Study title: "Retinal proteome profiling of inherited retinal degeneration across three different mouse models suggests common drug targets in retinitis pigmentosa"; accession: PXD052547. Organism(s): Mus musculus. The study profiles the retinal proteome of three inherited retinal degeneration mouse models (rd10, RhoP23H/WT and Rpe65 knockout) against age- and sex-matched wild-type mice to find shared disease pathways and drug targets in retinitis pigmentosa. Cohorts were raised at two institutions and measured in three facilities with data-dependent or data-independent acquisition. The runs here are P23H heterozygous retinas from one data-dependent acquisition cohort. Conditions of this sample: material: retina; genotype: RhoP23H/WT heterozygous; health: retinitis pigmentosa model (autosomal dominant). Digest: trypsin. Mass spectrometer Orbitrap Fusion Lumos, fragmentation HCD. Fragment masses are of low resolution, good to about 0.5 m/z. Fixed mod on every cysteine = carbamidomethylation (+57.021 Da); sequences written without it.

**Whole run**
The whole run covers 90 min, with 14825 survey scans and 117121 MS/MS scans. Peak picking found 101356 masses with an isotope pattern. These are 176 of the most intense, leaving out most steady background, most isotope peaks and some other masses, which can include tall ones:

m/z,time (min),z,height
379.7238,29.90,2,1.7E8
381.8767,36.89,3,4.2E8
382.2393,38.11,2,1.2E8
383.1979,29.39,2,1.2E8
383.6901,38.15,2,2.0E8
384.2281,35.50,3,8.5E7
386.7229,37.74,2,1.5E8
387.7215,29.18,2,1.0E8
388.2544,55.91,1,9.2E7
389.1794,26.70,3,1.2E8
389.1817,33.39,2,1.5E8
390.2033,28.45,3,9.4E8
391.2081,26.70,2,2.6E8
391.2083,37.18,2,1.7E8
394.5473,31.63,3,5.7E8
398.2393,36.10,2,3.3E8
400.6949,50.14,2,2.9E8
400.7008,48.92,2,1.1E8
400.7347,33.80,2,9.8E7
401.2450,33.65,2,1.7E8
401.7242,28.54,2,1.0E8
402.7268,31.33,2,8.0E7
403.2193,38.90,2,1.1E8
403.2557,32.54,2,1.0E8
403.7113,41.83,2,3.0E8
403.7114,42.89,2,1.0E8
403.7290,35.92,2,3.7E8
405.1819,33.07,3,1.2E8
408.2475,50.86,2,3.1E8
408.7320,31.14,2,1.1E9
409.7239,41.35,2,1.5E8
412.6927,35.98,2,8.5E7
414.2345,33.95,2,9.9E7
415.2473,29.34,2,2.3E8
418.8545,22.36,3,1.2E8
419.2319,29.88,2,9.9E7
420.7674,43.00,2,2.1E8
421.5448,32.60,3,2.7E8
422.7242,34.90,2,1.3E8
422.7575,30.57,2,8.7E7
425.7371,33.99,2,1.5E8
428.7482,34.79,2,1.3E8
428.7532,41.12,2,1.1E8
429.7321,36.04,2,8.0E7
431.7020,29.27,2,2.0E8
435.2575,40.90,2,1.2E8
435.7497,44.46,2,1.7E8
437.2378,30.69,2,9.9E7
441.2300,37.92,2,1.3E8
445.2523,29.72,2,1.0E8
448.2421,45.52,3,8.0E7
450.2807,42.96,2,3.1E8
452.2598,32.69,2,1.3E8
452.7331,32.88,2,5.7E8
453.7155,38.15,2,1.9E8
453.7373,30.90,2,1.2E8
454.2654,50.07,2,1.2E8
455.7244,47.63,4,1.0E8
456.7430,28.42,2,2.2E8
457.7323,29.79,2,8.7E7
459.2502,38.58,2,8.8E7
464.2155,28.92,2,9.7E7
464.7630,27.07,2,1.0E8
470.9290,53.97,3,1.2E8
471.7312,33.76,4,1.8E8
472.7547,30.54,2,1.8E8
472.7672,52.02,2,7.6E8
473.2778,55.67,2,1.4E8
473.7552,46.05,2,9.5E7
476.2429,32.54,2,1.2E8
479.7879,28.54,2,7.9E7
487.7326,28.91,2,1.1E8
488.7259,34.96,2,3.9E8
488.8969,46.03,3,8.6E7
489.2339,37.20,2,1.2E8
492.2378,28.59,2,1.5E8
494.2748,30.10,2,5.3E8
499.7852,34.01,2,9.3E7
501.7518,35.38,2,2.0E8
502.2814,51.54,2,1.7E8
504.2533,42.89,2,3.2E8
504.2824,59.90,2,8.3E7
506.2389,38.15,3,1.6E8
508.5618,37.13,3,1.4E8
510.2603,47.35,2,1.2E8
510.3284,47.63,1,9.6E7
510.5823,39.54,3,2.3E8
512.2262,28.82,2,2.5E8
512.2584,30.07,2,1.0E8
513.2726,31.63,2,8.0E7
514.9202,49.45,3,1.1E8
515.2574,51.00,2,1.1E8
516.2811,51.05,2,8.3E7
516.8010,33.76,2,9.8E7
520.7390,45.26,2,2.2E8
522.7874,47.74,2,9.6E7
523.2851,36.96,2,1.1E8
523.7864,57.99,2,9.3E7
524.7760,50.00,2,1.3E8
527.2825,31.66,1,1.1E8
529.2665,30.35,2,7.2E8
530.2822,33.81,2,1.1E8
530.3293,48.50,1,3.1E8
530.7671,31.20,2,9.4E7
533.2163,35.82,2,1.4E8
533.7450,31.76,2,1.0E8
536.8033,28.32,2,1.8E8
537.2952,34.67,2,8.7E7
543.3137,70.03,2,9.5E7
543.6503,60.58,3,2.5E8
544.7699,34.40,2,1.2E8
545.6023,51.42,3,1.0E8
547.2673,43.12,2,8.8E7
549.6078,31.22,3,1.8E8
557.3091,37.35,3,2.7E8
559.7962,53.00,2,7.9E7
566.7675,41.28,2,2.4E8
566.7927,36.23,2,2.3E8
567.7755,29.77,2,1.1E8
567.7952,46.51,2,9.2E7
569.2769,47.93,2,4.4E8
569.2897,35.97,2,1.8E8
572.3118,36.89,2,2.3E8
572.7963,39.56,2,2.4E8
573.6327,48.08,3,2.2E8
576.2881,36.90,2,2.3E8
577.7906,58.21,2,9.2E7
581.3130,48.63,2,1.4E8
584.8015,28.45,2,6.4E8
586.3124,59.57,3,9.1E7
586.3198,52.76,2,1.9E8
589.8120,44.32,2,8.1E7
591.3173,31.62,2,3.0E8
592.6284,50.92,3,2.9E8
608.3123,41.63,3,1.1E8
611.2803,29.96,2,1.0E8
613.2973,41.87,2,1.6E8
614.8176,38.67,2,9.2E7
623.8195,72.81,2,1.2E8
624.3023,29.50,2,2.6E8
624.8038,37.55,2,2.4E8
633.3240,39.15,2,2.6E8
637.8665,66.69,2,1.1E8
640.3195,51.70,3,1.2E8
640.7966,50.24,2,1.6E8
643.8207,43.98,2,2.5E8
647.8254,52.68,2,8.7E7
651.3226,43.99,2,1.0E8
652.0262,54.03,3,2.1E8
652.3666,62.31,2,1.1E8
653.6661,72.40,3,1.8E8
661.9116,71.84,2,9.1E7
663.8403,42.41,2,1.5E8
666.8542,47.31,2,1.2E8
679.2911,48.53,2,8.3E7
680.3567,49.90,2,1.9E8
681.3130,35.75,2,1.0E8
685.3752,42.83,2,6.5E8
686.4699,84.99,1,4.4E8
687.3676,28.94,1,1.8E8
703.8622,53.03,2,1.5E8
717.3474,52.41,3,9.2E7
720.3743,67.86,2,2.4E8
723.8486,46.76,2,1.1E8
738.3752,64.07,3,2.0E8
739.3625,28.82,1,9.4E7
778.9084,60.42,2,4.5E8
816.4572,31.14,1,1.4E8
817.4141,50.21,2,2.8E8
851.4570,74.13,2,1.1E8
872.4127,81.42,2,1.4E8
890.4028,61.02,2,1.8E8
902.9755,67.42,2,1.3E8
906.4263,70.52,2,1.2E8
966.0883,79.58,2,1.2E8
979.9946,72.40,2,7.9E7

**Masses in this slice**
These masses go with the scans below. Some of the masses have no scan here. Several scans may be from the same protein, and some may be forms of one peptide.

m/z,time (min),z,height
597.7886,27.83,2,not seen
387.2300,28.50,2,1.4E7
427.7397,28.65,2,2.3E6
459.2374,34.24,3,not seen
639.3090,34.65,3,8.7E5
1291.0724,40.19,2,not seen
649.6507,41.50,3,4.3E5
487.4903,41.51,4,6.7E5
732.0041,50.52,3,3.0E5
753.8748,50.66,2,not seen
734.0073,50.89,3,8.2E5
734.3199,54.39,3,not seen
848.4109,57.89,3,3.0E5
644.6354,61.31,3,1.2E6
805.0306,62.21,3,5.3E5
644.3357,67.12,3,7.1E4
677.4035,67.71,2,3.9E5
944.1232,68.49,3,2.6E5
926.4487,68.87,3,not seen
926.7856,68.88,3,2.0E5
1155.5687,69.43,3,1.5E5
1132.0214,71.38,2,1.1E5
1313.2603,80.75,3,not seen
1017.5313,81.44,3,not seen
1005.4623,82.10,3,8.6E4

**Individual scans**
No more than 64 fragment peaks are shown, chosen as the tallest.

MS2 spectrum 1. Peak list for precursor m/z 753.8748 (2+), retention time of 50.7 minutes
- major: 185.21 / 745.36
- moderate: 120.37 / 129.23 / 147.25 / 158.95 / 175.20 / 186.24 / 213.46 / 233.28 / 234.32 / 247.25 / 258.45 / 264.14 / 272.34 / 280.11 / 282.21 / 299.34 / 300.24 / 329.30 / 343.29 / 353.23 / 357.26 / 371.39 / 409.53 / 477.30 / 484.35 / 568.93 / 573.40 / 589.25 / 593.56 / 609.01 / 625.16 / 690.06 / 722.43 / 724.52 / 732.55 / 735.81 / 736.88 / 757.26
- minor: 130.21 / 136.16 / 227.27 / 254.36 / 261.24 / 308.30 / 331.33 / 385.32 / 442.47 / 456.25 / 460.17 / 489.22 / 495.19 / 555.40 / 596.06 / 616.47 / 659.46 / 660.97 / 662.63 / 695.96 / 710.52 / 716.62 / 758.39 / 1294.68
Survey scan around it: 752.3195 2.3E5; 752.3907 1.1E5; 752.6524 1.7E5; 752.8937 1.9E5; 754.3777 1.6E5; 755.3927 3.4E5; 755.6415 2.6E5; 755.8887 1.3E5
Possible sequences:
1) VISALAEVDNCTSK, probability 99%
Annotated peaks:
147.25  y1 +K
495.19  y4 +CTS
724.52  y6 +DN
568.93  y10++
1294.68  y12 +SA
213.46  b2 +VI
300.24  b3 +S
371.39  b4 +A
484.35  b5 +L
555.40  b6 +A
129.23  y1-H2O
282.21  b3-H2O
353.23  b4-H2O
185.21  a2
272.34  a3
343.29  a4
745.36  precursor-H2O++

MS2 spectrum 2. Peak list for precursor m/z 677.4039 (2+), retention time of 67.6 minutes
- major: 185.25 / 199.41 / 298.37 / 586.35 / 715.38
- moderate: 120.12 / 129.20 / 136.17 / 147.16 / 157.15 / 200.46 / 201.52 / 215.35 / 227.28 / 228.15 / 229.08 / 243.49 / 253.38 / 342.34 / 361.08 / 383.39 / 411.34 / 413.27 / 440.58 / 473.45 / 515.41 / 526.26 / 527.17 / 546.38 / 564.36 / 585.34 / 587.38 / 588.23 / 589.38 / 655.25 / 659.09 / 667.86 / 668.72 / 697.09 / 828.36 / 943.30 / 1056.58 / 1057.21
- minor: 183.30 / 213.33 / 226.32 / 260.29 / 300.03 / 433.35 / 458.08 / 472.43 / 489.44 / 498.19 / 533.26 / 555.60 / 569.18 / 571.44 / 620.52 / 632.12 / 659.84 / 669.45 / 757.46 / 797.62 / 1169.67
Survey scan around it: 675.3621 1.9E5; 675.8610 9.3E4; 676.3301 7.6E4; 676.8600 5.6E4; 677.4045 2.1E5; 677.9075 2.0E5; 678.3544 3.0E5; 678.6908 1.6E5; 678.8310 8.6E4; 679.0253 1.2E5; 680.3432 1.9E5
Possible sequences:
1) IAILDIEPQTLK, probability 99%
Annotated peaks:
147.16  y1 +K
260.29  y2 +L
361.08  y3 +T
489.44  y4 +Q
586.35  y5 +P
715.38  y6 +E
828.36  y7 +I
1056.58  y9 +LD
1169.67  y10 +I
585.34  y10++
185.25  b2 +IA
298.37  b3 +I
411.34  b4 +L
526.26  b5 +D
157.15  a2
383.39  a4
587.38  y5 M+1

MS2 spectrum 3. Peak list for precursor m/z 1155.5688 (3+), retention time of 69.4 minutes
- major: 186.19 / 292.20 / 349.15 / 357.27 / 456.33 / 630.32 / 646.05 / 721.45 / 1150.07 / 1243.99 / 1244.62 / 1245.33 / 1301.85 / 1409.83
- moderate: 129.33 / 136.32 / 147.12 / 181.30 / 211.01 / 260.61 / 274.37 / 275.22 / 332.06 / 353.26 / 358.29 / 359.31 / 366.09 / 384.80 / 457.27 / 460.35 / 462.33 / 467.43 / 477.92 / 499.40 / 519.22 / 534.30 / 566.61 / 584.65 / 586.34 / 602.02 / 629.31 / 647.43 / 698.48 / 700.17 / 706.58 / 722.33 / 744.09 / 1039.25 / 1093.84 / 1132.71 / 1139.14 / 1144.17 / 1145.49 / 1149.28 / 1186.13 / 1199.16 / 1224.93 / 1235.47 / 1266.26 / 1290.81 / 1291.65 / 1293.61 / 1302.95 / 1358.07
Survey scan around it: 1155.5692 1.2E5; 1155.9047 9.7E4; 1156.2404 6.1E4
Possible sequences:
1) GQYQGLSQDPNSLSN(+0.98)LDQDLPNNMIHQVPIK, probability 25%
2) GQYQGLSQDPNSLSNLDQDLPN(+0.98)NMIHQVPIK, probability 25%
3) GQYQGLSQDPNSLSNLDQDLPNN(+0.98)MIHQVPIK, probability 25%
4) GQYQGLSQDPNSLSNLDQ(+0.98)DLPNNMIHQVPIK, probability 10%
Too few site-determining ions to place the modification firmly.
Annotated peaks (first sequence):
147.12  y1 +K
357.27  y3 +PI
456.33  y4 +V
721.45  y6 +HQ
1290.81  y11
646.05  y11++
1039.25  y18++
1139.14  y20++ +SL
1244.62  y22++ +PN
1301.85  y23++ +D
1409.83  y25++ +SQ
186.19  b2 +GQ
349.15  b3 +Y
534.30  b5 +QG
647.43  b6 +L
332.06  b3-NH3
629.31  b6-H2O
630.32  b6-NH3
358.29  y3 M+1
457.27  y4 M+1
722.33  y6 M+1

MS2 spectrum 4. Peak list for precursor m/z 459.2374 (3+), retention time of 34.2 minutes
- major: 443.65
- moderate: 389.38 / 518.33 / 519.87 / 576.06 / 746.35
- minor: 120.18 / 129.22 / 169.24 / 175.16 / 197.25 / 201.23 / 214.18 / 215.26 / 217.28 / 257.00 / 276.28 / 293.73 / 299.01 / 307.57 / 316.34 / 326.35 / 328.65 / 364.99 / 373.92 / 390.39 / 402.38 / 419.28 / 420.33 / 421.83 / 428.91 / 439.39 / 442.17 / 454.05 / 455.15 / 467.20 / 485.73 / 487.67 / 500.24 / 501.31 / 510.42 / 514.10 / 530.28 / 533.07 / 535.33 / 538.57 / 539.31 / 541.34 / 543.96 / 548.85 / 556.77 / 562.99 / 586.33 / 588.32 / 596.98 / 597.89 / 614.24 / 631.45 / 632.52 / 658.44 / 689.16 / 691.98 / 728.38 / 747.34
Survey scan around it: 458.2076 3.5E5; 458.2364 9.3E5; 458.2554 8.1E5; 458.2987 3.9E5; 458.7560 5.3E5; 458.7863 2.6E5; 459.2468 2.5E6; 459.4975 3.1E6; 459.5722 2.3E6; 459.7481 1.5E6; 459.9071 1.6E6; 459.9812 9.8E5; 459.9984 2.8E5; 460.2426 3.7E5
Possible sequences:
1) M(+15.99)ELQINIQNTR, probability 99%
Annotated peaks:
175.16  y1 +R
276.28  y2 +T
120.18  a1
518.33  y4 or b4

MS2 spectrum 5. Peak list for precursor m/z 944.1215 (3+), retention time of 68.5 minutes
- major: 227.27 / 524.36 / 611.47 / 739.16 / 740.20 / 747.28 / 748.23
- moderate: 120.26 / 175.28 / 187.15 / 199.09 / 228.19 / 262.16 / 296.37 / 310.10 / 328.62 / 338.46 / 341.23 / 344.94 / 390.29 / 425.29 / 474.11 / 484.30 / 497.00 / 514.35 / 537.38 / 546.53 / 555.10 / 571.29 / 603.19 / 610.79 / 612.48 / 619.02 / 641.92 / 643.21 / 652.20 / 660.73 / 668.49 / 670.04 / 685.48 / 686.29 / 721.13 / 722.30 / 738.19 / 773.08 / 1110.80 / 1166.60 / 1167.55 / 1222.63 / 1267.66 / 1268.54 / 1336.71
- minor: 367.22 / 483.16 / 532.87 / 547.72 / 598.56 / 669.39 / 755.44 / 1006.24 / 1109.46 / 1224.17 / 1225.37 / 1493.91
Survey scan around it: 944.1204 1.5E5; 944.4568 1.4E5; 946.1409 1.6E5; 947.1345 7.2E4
Possible sequences:
1) GAFNFDKETVINPETGEQIQSWYR selected as M+1, probability 80%
2) GAFNFDKETVINPETGEQ(+0.98)IQSWYR, probability 5%
Annotated peaks (first sequence):
175.28  y1 +R
338.46  y2 +Y
524.36  y3 +W
611.47  y4 +S
1166.60  y9
1267.66  y10 +T
1493.91  y12 +PE
747.28  y12++
390.29  b4
537.38  b5 +F
652.20  b6 +D
1222.63  b11
1336.71  b12 +N
722.30  y5-NH3
773.08  b14-H2O++
1109.46  y8 or b10
120.26  immonium F
1167.55  y9 M+1
1268.54  y10 M+1

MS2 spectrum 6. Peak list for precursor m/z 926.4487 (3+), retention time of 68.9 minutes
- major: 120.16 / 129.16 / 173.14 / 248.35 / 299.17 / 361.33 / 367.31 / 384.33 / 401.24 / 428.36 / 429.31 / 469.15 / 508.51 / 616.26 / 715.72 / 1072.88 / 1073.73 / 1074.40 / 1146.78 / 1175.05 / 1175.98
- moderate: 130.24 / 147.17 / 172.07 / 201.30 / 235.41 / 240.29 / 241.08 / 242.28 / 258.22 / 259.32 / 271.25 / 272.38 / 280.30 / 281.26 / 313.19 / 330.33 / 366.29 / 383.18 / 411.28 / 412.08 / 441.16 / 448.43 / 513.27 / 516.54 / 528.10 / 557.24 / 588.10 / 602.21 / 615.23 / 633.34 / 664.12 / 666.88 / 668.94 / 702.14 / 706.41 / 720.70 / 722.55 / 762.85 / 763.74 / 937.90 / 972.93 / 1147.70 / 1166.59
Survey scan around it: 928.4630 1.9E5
Possible sequences:
1) GNSGLGFSIAGGTDNPHIGDDSSIFITK, probability 99%
Annotated peaks:
147.17  y1 +K
248.35  y2 +T
361.33  y3 +I
508.51  y4 +F
666.88  y12++
937.90  y18++
972.93  y19++ +A
1072.88  y21++ +SI
1146.78  y22++ +F
1175.05  y23++ +G
172.07  b2 +GN
429.31  b5 +SGL
633.34  b7 +GF
129.16  y1-H2O
299.17  b4-NH3
411.28  b5-H2O
715.72  y21+++ or y13++
120.16  immonium F

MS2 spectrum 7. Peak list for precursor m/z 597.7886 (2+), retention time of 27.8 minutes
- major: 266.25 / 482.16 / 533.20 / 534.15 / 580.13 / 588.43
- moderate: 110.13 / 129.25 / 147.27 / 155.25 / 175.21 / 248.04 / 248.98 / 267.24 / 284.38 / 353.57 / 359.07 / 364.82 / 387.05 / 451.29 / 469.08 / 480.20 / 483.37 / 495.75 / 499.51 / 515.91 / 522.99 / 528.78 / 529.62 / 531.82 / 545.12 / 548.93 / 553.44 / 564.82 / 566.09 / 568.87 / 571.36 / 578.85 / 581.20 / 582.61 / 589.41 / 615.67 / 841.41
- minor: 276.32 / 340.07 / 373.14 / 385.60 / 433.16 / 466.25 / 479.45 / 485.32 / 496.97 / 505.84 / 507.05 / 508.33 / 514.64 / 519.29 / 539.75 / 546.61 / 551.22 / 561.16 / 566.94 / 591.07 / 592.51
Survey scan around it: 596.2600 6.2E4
Possible sequences:
1) HQSPEGGPAGTR selected as M+1, probability 99%
Annotated peaks:
175.21  y1 +R
276.32  y2 +T
373.14  y8++
841.41  y9 +P
528.78  y11++ +QS
266.25  b2 +HQ
248.04  b2-H2O
433.16  b4-NH3
588.43  precursor-H2O++

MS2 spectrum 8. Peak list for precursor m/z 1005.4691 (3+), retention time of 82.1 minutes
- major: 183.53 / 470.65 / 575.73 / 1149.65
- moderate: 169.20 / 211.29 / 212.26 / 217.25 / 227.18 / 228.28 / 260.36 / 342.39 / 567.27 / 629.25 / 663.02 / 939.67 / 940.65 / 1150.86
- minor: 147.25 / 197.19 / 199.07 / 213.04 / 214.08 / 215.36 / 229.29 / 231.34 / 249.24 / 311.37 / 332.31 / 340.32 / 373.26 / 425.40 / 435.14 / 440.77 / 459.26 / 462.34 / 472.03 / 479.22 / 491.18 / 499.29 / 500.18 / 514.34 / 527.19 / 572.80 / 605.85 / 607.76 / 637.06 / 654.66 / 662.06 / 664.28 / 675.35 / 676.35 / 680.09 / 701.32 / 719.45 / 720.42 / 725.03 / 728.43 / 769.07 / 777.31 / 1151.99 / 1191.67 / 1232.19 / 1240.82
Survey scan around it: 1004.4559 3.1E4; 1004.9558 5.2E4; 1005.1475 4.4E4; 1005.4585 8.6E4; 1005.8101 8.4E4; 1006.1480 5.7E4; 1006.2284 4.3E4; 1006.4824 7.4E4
Possible sequences:
1) TM(+15.99)LEDLGMDDEGDDDPVPLPN(+0.98)VNAAILK, probability 70%
2) TM(+15.99)LEDLGMDDEGDDDPVPLPNVNAAILK selected as M+1, probability 10%
Deamidation and a 13C precursor both add about 1 Da.
Annotated peaks (first sequence):
147.25  y1 +K
260.36  y2 +L
373.26  y3 +I
728.43  y7
470.65  y9++ +PN(+0.98)
575.73  y11++ +PL
939.67  y18++
249.24  b2 +TM(+15.99)
491.18  b4 +LE
719.45  b6 +DL
777.31  b14++
701.32  b6-H2O

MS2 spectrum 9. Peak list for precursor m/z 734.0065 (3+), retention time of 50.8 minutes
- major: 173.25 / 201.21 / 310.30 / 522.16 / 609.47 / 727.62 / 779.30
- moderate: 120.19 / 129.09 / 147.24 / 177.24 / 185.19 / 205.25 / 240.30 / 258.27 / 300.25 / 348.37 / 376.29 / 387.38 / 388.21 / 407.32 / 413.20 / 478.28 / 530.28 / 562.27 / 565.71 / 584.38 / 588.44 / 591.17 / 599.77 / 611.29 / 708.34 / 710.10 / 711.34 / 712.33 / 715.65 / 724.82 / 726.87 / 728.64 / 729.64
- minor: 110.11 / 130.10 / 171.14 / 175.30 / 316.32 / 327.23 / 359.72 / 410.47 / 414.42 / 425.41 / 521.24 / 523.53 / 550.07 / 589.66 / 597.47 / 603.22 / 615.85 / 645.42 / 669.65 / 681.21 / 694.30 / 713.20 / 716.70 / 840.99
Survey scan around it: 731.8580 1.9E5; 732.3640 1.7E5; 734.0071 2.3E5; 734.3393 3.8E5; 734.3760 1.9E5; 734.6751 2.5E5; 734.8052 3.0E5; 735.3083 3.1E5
Possible sequences:
1) TVFVGHTGDCM(+15.99)SLAVSPDYK, probability 99%
Annotated peaks:
147.24  y1 +K
310.30  y2 +Y
425.41  y3 +D
522.16  y4 +P
609.47  y5 +S
708.34  y6 +V
779.30  y7 +A
201.21  b2 +TV
348.37  b3 +F
611.29  b11++
711.34  b13++ +SL
407.32  y3-H2O
173.25  a2
110.11  immonium H
120.19  immonium F

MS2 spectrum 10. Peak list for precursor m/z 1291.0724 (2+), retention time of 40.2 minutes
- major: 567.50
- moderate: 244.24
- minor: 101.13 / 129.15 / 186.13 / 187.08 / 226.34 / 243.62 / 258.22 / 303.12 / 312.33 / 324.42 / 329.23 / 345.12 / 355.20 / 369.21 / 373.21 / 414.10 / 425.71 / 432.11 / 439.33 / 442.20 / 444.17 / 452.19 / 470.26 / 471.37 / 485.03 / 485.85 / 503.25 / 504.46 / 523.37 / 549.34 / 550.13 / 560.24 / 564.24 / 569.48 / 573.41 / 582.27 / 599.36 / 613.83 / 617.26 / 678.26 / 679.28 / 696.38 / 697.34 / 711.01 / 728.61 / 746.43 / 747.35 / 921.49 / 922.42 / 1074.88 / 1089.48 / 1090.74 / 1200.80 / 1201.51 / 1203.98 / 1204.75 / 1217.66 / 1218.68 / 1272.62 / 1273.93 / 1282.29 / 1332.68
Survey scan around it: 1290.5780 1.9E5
Possible sequences:
1) SSQEAGGEEGSGATDQPAPQEPPEPK selected as M+1, probability 99%
Annotated peaks:
244.24  y2 +PK
470.26  y4 +PE
567.50  y5 +P
696.38  y6 +E
921.49  y8 +PQ
1089.48  y10 +PA
1217.66  y11 +Q
1332.68  y12 +D
432.11  b4
503.25  b5 +A
560.24  b6 +G
617.26  b7 +G
746.43  b8 +E
355.20  y3-H2O
549.34  y5-H2O
678.26  y6-H2O
599.36  b7-H2O
471.37  y4 M+1
679.28  y6-H2O M+1
697.34  y6 M+1
747.35  b8 M+1
922.42  y8 M+1
1218.68  y11 M+1

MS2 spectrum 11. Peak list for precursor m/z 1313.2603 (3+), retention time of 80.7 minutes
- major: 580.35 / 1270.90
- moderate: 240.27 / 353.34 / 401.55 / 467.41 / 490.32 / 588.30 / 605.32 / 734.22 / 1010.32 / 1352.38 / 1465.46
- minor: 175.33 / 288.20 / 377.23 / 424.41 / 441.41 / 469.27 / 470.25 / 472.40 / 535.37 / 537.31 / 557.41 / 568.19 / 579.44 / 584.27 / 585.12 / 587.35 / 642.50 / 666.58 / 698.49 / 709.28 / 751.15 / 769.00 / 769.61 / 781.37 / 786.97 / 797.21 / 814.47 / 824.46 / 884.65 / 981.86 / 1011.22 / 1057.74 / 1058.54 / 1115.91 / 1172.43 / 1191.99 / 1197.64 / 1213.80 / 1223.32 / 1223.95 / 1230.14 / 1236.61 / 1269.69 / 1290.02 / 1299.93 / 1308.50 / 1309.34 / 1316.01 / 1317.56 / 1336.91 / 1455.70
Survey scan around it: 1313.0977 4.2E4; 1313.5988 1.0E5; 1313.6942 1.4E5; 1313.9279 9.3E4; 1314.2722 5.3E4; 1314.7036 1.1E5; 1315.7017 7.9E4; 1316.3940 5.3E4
Possible sequences:
1) DPDQQGGAQIPEPCGTGDPGSAEASGTQDTEPSLWLLR, probability 90%
Annotated peaks:
175.33  y1 +R
288.20  y2 +L
401.55  y3 +L
587.35  y4 +W
884.65  y7 +PSL
1115.91  y21++
1223.32  y24++ +GTG
584.27  b5
698.49  b7 +GG
1236.61  b12

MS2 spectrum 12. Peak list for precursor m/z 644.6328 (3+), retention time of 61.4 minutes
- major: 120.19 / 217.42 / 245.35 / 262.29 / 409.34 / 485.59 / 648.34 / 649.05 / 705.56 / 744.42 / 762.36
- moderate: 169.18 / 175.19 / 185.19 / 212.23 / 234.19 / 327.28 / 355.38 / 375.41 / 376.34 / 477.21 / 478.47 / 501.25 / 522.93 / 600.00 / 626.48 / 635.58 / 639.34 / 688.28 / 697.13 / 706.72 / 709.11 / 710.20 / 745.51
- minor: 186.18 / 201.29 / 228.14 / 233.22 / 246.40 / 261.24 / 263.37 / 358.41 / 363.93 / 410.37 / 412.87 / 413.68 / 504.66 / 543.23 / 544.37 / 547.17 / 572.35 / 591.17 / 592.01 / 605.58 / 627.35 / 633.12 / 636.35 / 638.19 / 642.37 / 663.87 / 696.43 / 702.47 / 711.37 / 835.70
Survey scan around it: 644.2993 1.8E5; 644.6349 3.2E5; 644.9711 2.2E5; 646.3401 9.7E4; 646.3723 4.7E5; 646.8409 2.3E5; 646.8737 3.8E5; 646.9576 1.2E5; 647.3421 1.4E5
Possible sequences:
1) FNFLN(+0.98)PNDPYHAYYR, probability 30%
2) FNFLNPN(+0.98)DPYHAYYR, probability 30%
3) FNFLNPNDPYHAYYR selected as M+1, probability 20%
Annotated peaks (first sequence):
175.19  y1 +R
501.25  y3 +YY
572.35  y4 +A
355.38  y5++ +H
485.59  y7++ +PY
600.00  y9++ +ND
648.34  y10++ +P
762.36  y12++ +LN(+0.98)
262.29  b2 +FN
409.34  b3 +F
234.19  a2
120.19  immonium F
410.37  b3 M+1

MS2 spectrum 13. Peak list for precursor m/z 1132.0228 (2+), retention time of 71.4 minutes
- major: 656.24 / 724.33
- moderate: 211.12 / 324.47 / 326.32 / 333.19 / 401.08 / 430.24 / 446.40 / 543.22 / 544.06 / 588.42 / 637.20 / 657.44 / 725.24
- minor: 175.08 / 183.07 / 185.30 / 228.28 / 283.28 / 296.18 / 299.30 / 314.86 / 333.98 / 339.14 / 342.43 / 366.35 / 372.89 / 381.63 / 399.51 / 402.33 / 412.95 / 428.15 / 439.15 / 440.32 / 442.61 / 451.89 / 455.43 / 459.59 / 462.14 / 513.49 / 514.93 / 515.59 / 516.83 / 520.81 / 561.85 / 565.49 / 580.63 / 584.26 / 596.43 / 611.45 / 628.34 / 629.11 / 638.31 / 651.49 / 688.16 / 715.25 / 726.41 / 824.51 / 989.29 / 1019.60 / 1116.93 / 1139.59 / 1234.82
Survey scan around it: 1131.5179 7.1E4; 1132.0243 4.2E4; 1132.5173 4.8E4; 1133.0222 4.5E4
Possible sequences:
1) GCDPLLPSNCEPVVSPSMFR selected as M+1, probability 80%
Annotated peaks:
175.08  y1 +R
637.20  y5
724.33  y6 +S
1019.60  y9 +PVV
333.19  b3 +GCD
430.24  b4 +P
543.22  b5 +L
656.24  b6 +L
628.34  a6
725.24  y6 M+1

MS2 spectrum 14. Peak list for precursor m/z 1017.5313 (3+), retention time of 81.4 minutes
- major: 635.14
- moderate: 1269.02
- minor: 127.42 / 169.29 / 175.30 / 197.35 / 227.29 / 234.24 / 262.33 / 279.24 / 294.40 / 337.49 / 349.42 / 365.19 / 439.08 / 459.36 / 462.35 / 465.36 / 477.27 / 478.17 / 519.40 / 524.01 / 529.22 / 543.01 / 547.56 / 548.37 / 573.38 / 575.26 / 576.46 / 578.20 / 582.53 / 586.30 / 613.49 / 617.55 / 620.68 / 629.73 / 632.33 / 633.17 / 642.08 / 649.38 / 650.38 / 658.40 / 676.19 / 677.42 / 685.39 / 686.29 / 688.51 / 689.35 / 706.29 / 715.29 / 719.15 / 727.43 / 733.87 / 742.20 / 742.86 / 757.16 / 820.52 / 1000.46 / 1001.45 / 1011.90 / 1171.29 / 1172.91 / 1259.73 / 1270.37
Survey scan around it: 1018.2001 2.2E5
Possible sequences:
1) NFSGAASTSLLGPPPGLLTPPVATDLSQNAR selected as M+1, probability 25%
Annotated peaks:
688.51  y6
1269.02  y12
635.14  y12++
742.20  y14++ +LT
1001.45  y20++
262.33  b2 +NF
349.42  b3 +S
477.27  b5 +GA
548.37  b6 +A

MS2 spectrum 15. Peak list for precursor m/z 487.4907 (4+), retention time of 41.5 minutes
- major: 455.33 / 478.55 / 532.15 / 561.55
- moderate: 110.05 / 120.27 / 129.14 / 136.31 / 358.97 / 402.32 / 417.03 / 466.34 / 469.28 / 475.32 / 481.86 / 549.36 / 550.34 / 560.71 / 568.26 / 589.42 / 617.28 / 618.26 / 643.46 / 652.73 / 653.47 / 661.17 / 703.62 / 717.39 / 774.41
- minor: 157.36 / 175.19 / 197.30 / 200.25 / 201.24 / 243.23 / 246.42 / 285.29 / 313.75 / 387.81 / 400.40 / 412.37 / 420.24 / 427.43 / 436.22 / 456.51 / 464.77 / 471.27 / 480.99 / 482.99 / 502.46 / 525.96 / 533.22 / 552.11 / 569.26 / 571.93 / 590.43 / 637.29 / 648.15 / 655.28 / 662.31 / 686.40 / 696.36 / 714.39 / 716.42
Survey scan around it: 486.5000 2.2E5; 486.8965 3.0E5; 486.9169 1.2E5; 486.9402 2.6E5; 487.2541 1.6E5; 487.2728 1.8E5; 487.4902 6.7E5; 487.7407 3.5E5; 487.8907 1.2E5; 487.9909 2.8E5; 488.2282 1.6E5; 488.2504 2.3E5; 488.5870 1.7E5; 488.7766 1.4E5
Possible sequences:
1) QLLCGAAIGTHEDDKYR, probability 95%
Annotated peaks:
175.19  y1 +R
466.34  y3 +KY
696.36  y5 +DD
481.86  y7++ +HE
532.15  y8++ +T
560.71  y9++ +G
652.73  y11++ +AI
478.55  y13+++ +GA
643.46  b6
714.39  b7 +A
686.40  a7
617.28  y10++ or b12-H2O++
110.05  immonium H

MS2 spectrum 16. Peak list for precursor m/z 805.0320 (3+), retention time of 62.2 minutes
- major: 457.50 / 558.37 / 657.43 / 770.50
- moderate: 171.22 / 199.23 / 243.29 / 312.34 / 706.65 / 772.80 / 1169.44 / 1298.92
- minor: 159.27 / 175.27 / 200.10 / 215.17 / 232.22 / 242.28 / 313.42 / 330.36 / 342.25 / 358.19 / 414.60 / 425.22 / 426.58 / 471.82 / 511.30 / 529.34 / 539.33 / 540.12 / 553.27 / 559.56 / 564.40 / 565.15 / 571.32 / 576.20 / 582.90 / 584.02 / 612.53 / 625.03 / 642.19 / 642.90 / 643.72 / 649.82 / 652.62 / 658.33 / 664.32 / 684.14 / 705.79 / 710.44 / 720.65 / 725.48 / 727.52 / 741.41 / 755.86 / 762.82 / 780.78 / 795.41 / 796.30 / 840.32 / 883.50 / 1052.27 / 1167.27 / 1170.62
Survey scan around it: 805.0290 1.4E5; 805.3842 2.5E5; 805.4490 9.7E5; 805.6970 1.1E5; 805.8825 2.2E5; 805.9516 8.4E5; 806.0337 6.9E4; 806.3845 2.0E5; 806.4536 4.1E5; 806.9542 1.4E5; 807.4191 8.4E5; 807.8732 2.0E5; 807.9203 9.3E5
Possible sequences:
1) SEGSGGGAAAGGAAGGGLGGGFASSSM(+15.99)GVR, probability 45%
Annotated peaks:
175.27  y1 +R
1298.92  y14
649.82  y14++
706.65  y16++ +GG
558.37  b16++
199.23  b2-H2O

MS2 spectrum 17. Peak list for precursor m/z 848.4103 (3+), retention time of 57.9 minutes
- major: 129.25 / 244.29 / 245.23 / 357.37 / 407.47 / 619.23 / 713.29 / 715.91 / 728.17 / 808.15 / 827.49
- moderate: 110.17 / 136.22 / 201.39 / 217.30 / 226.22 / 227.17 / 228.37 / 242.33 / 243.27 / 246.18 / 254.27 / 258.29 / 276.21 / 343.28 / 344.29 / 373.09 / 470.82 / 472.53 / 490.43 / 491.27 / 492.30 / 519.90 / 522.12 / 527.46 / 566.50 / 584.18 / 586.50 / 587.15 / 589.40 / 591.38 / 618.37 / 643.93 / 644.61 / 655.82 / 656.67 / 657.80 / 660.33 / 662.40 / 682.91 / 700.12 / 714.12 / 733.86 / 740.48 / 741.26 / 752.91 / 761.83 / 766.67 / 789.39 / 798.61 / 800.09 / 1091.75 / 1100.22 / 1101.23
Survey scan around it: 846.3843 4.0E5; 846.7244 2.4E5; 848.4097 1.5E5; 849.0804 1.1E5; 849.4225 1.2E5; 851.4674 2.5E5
Possible sequences:
1) DEVQNEGTAAESDSPLKEDGLLPK selected as M+1, probability 75%
2) DEVQN(+0.98)EGTAAESDSPLKEDGLLPK, probability 10%
Deamidation and a 13C precursor both add about 1 Da.
Annotated peaks (first sequence):
244.29  y2 +PK
357.37  y3 +L
527.46  y5 +GL
700.12  y13++
800.09  y15++ +AE
591.38  y17+++ +TA
1100.22  y21++
245.23  b2 +DE
344.29  b3 +V
586.50  b5 +QN
129.25  y1-H2O
226.22  y2-H2O

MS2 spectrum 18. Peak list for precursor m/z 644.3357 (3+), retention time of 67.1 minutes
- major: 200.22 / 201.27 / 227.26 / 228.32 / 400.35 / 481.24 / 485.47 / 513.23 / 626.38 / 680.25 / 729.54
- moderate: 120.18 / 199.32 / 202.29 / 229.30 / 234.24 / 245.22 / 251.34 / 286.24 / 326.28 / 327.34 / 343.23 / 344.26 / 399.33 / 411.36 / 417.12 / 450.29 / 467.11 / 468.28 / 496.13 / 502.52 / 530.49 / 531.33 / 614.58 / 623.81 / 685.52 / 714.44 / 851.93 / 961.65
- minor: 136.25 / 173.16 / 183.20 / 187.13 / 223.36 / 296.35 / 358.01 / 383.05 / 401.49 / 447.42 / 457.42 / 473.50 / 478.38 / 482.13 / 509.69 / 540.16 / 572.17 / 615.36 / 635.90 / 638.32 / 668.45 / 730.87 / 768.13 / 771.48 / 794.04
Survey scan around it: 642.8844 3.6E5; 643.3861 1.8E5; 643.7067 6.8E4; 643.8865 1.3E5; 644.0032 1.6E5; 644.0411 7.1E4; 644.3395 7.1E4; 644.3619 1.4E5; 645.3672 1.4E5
Possible sequences: unknown

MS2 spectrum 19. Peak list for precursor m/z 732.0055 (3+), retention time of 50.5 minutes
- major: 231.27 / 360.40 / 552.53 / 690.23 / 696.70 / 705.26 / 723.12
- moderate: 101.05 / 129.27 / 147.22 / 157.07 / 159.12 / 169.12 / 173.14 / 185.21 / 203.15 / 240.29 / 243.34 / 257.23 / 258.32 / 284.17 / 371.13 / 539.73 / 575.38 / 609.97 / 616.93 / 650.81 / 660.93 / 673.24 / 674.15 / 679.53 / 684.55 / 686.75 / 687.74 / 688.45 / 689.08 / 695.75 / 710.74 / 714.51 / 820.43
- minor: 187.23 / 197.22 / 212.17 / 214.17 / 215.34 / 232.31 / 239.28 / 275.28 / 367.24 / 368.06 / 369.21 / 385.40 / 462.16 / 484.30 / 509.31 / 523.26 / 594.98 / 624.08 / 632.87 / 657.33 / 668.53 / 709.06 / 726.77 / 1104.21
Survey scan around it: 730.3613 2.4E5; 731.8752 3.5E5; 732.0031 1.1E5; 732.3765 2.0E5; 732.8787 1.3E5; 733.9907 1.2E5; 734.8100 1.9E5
Possible sequences: no peptide assigned

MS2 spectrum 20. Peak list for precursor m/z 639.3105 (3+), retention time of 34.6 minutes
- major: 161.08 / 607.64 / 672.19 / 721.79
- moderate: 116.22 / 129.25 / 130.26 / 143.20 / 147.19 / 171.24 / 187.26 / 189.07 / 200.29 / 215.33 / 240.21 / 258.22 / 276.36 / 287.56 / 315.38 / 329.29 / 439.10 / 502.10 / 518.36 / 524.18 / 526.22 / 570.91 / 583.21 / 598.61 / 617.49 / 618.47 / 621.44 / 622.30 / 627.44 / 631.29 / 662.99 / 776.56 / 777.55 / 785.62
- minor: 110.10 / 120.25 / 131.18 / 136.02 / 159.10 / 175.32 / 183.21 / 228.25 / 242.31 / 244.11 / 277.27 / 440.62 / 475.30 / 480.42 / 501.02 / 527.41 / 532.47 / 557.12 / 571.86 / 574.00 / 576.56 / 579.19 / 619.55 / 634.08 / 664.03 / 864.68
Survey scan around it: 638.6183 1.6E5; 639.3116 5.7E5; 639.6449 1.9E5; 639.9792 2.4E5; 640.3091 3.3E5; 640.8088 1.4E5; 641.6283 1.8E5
Possible sequences:
1) TSSAQVEGGVHSLHSYEK, probability 99%
Annotated peaks:
147.19  y1 +K
439.10  y3 +YE
526.22  y4 +S
776.56  y6 +LH
501.02  y8++ +HS
579.19  y10++ +GV
607.64  y11++ +G
672.19  y12++ +E
721.79  y13++ +V
785.62  y14++ +Q
864.68  y16++ +SA
189.07  b2 +TS
475.30  b5 +SAQ
627.44  b13++
171.24  b2-H2O
329.29  b4-H2O
161.08  a2
258.22  b3-H2O or y2-H2O
276.36  y2 or b3
110.10  immonium H
136.02  immonium Y

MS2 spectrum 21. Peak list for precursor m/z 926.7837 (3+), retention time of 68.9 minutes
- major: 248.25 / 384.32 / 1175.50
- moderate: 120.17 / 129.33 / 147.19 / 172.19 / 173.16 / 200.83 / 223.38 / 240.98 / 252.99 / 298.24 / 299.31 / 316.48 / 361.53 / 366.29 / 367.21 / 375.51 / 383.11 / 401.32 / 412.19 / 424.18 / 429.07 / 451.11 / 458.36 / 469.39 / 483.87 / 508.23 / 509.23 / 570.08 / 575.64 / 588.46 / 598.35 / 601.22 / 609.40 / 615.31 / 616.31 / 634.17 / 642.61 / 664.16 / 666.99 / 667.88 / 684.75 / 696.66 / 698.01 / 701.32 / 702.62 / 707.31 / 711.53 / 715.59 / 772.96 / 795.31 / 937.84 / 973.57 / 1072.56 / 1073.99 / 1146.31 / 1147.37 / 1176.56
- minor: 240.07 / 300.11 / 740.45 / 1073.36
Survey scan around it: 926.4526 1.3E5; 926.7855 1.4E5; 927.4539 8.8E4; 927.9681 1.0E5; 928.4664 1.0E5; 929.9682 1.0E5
Compared with scan 6, this peptide measures about 1.00 Da heavier. Recurring here: that scan's b2, y1, y2, y4 and y23++.
Possible sequences:
1) GNSGLGFSIAGGTDN(+0.98)PHIGDDSSIFITK, probability 90%
Annotated peaks:
147.19  y1 +K
248.25  y2 +T
508.23  y4 +FI
772.96  y14++
973.57  y19++
1073.99  y21++ +SI
1147.37  y22++ +F
1175.50  y23++ +G
172.19  b2 +GN
298.24  b4-H2O
412.19  b5-NH3
615.31  b7-H2O
616.31  b7-NH3
120.17  immonium F
509.23  y4 M+1

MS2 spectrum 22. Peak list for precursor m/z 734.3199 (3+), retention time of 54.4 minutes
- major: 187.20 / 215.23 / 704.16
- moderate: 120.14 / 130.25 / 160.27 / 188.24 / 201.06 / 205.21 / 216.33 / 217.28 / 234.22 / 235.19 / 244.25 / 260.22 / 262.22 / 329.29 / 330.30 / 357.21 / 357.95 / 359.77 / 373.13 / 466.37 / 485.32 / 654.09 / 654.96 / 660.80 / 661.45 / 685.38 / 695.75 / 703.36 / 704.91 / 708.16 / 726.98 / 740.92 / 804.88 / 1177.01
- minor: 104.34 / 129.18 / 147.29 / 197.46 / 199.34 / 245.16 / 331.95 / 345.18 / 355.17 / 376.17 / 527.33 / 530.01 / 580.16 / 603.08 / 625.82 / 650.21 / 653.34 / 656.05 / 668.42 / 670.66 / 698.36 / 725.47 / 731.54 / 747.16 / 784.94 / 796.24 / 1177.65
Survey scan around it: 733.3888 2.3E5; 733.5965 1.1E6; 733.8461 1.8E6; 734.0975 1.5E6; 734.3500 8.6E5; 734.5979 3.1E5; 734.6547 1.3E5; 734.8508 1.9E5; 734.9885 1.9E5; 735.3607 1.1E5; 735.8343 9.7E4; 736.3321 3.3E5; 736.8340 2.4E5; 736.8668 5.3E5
Possible sequences:
1) EGEWECAVCSVQNESSSLK selected as M+2, probability 35%
Annotated peaks:
147.29  y1 +K
260.22  y2 +L
650.21  y6
704.91  y13++
784.94  y14++ +C
187.20  b2 +EG
129.18  y1-H2O
329.29  y3-H2O

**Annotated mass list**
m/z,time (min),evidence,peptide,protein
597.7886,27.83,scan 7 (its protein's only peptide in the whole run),HQSPEGGPAGTR selected as M+1,Radil (rests on one peptide)
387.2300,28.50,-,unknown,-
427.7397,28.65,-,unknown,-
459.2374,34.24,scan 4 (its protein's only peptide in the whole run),M(+15.99)ELQINIQNTR,Arhgap10 (rests on one peptide)
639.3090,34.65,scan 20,TSSAQVEGGVHSLHSYEK,Impdh2
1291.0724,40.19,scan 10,SSQEAGGEEGSGATDQPAPQEPPEPK selected as M+1,Cngb1
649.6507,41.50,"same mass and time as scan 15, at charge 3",QLLCGAAIGTHEDDKYR,Impdh2
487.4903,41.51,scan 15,QLLCGAAIGTHEDDKYR,Impdh2
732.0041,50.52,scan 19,unknown,-
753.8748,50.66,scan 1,VISALAEVDNCTSK,Kif1b
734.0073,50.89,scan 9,TVFVGHTGDCM(+15.99)SLAVSPDYK,Gnb3
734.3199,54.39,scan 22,EGEWECAVCSVQNESSSLK selected as M+2 (only a guess),"Ranbp2, if the peptide is right"
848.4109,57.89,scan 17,DEVQNEGTAAESDSPLKEDGLLPK selected as M+1 (uncertain),Ccar2
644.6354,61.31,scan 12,FNFLN(+0.98)PNDPYHAYYR (modification uncertain),Sf3a1
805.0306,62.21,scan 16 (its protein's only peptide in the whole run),SEGSGGGAAAGGAAGGGLGGGFASSSM(+15.99)GVR (only a guess),"Bmp2k, if the peptide is right (rests on one peptide)"
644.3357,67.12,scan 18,unknown,-
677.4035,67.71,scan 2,IAILDIEPQTLK,Mpp1
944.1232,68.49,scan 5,GAFNFDKETVINPETGEQIQSWYR selected as M+1 (modification uncertain),Dpp3
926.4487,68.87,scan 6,GNSGLGFSIAGGTDNPHIGDDSSIFITK,Dlg1
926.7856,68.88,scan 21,GNSGLGFSIAGGTDN(+0.98)PHIGDDSSIFITK,Dlg1
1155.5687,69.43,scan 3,GQYQGLSQDPNSLSN(+0.98)LDQDLPNNMIHQVPIK (site uncertain),Uggt1
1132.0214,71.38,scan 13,GCDPLLPSNCEPVVSPSMFR selected as M+1 (uncertain),"Pcif1, if the peptide is right"
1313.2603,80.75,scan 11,DPDQQGGAQIPEPCGTGDPGSAEASGTQDTEPSLWLLR,a variant or close relative of Cngb1
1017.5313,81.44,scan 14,NFSGAASTSLLGPPPGLLTPPVATDLSQNAR selected as M+1 (only a guess),"Ccar2, if the peptide is right"
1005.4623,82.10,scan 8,TM(+15.99)LEDLGMDDEGDDDPVPLPN(+0.98)VNAAILK (uncertain),"Skp1, if the peptide is right"

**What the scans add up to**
- Scans 10 and 11: 2 peptides of Cyclic nucleotide-gated channel beta-1 (Cngb1, E1AZ71) or of its close relatives.
- Scans 15 and 20: 2 peptides of Inosine-5'-monophosphate dehydrogenase 2 (Impdh2, P24547). These scans cover residues 243-259 and 494-511 of its 514 residues.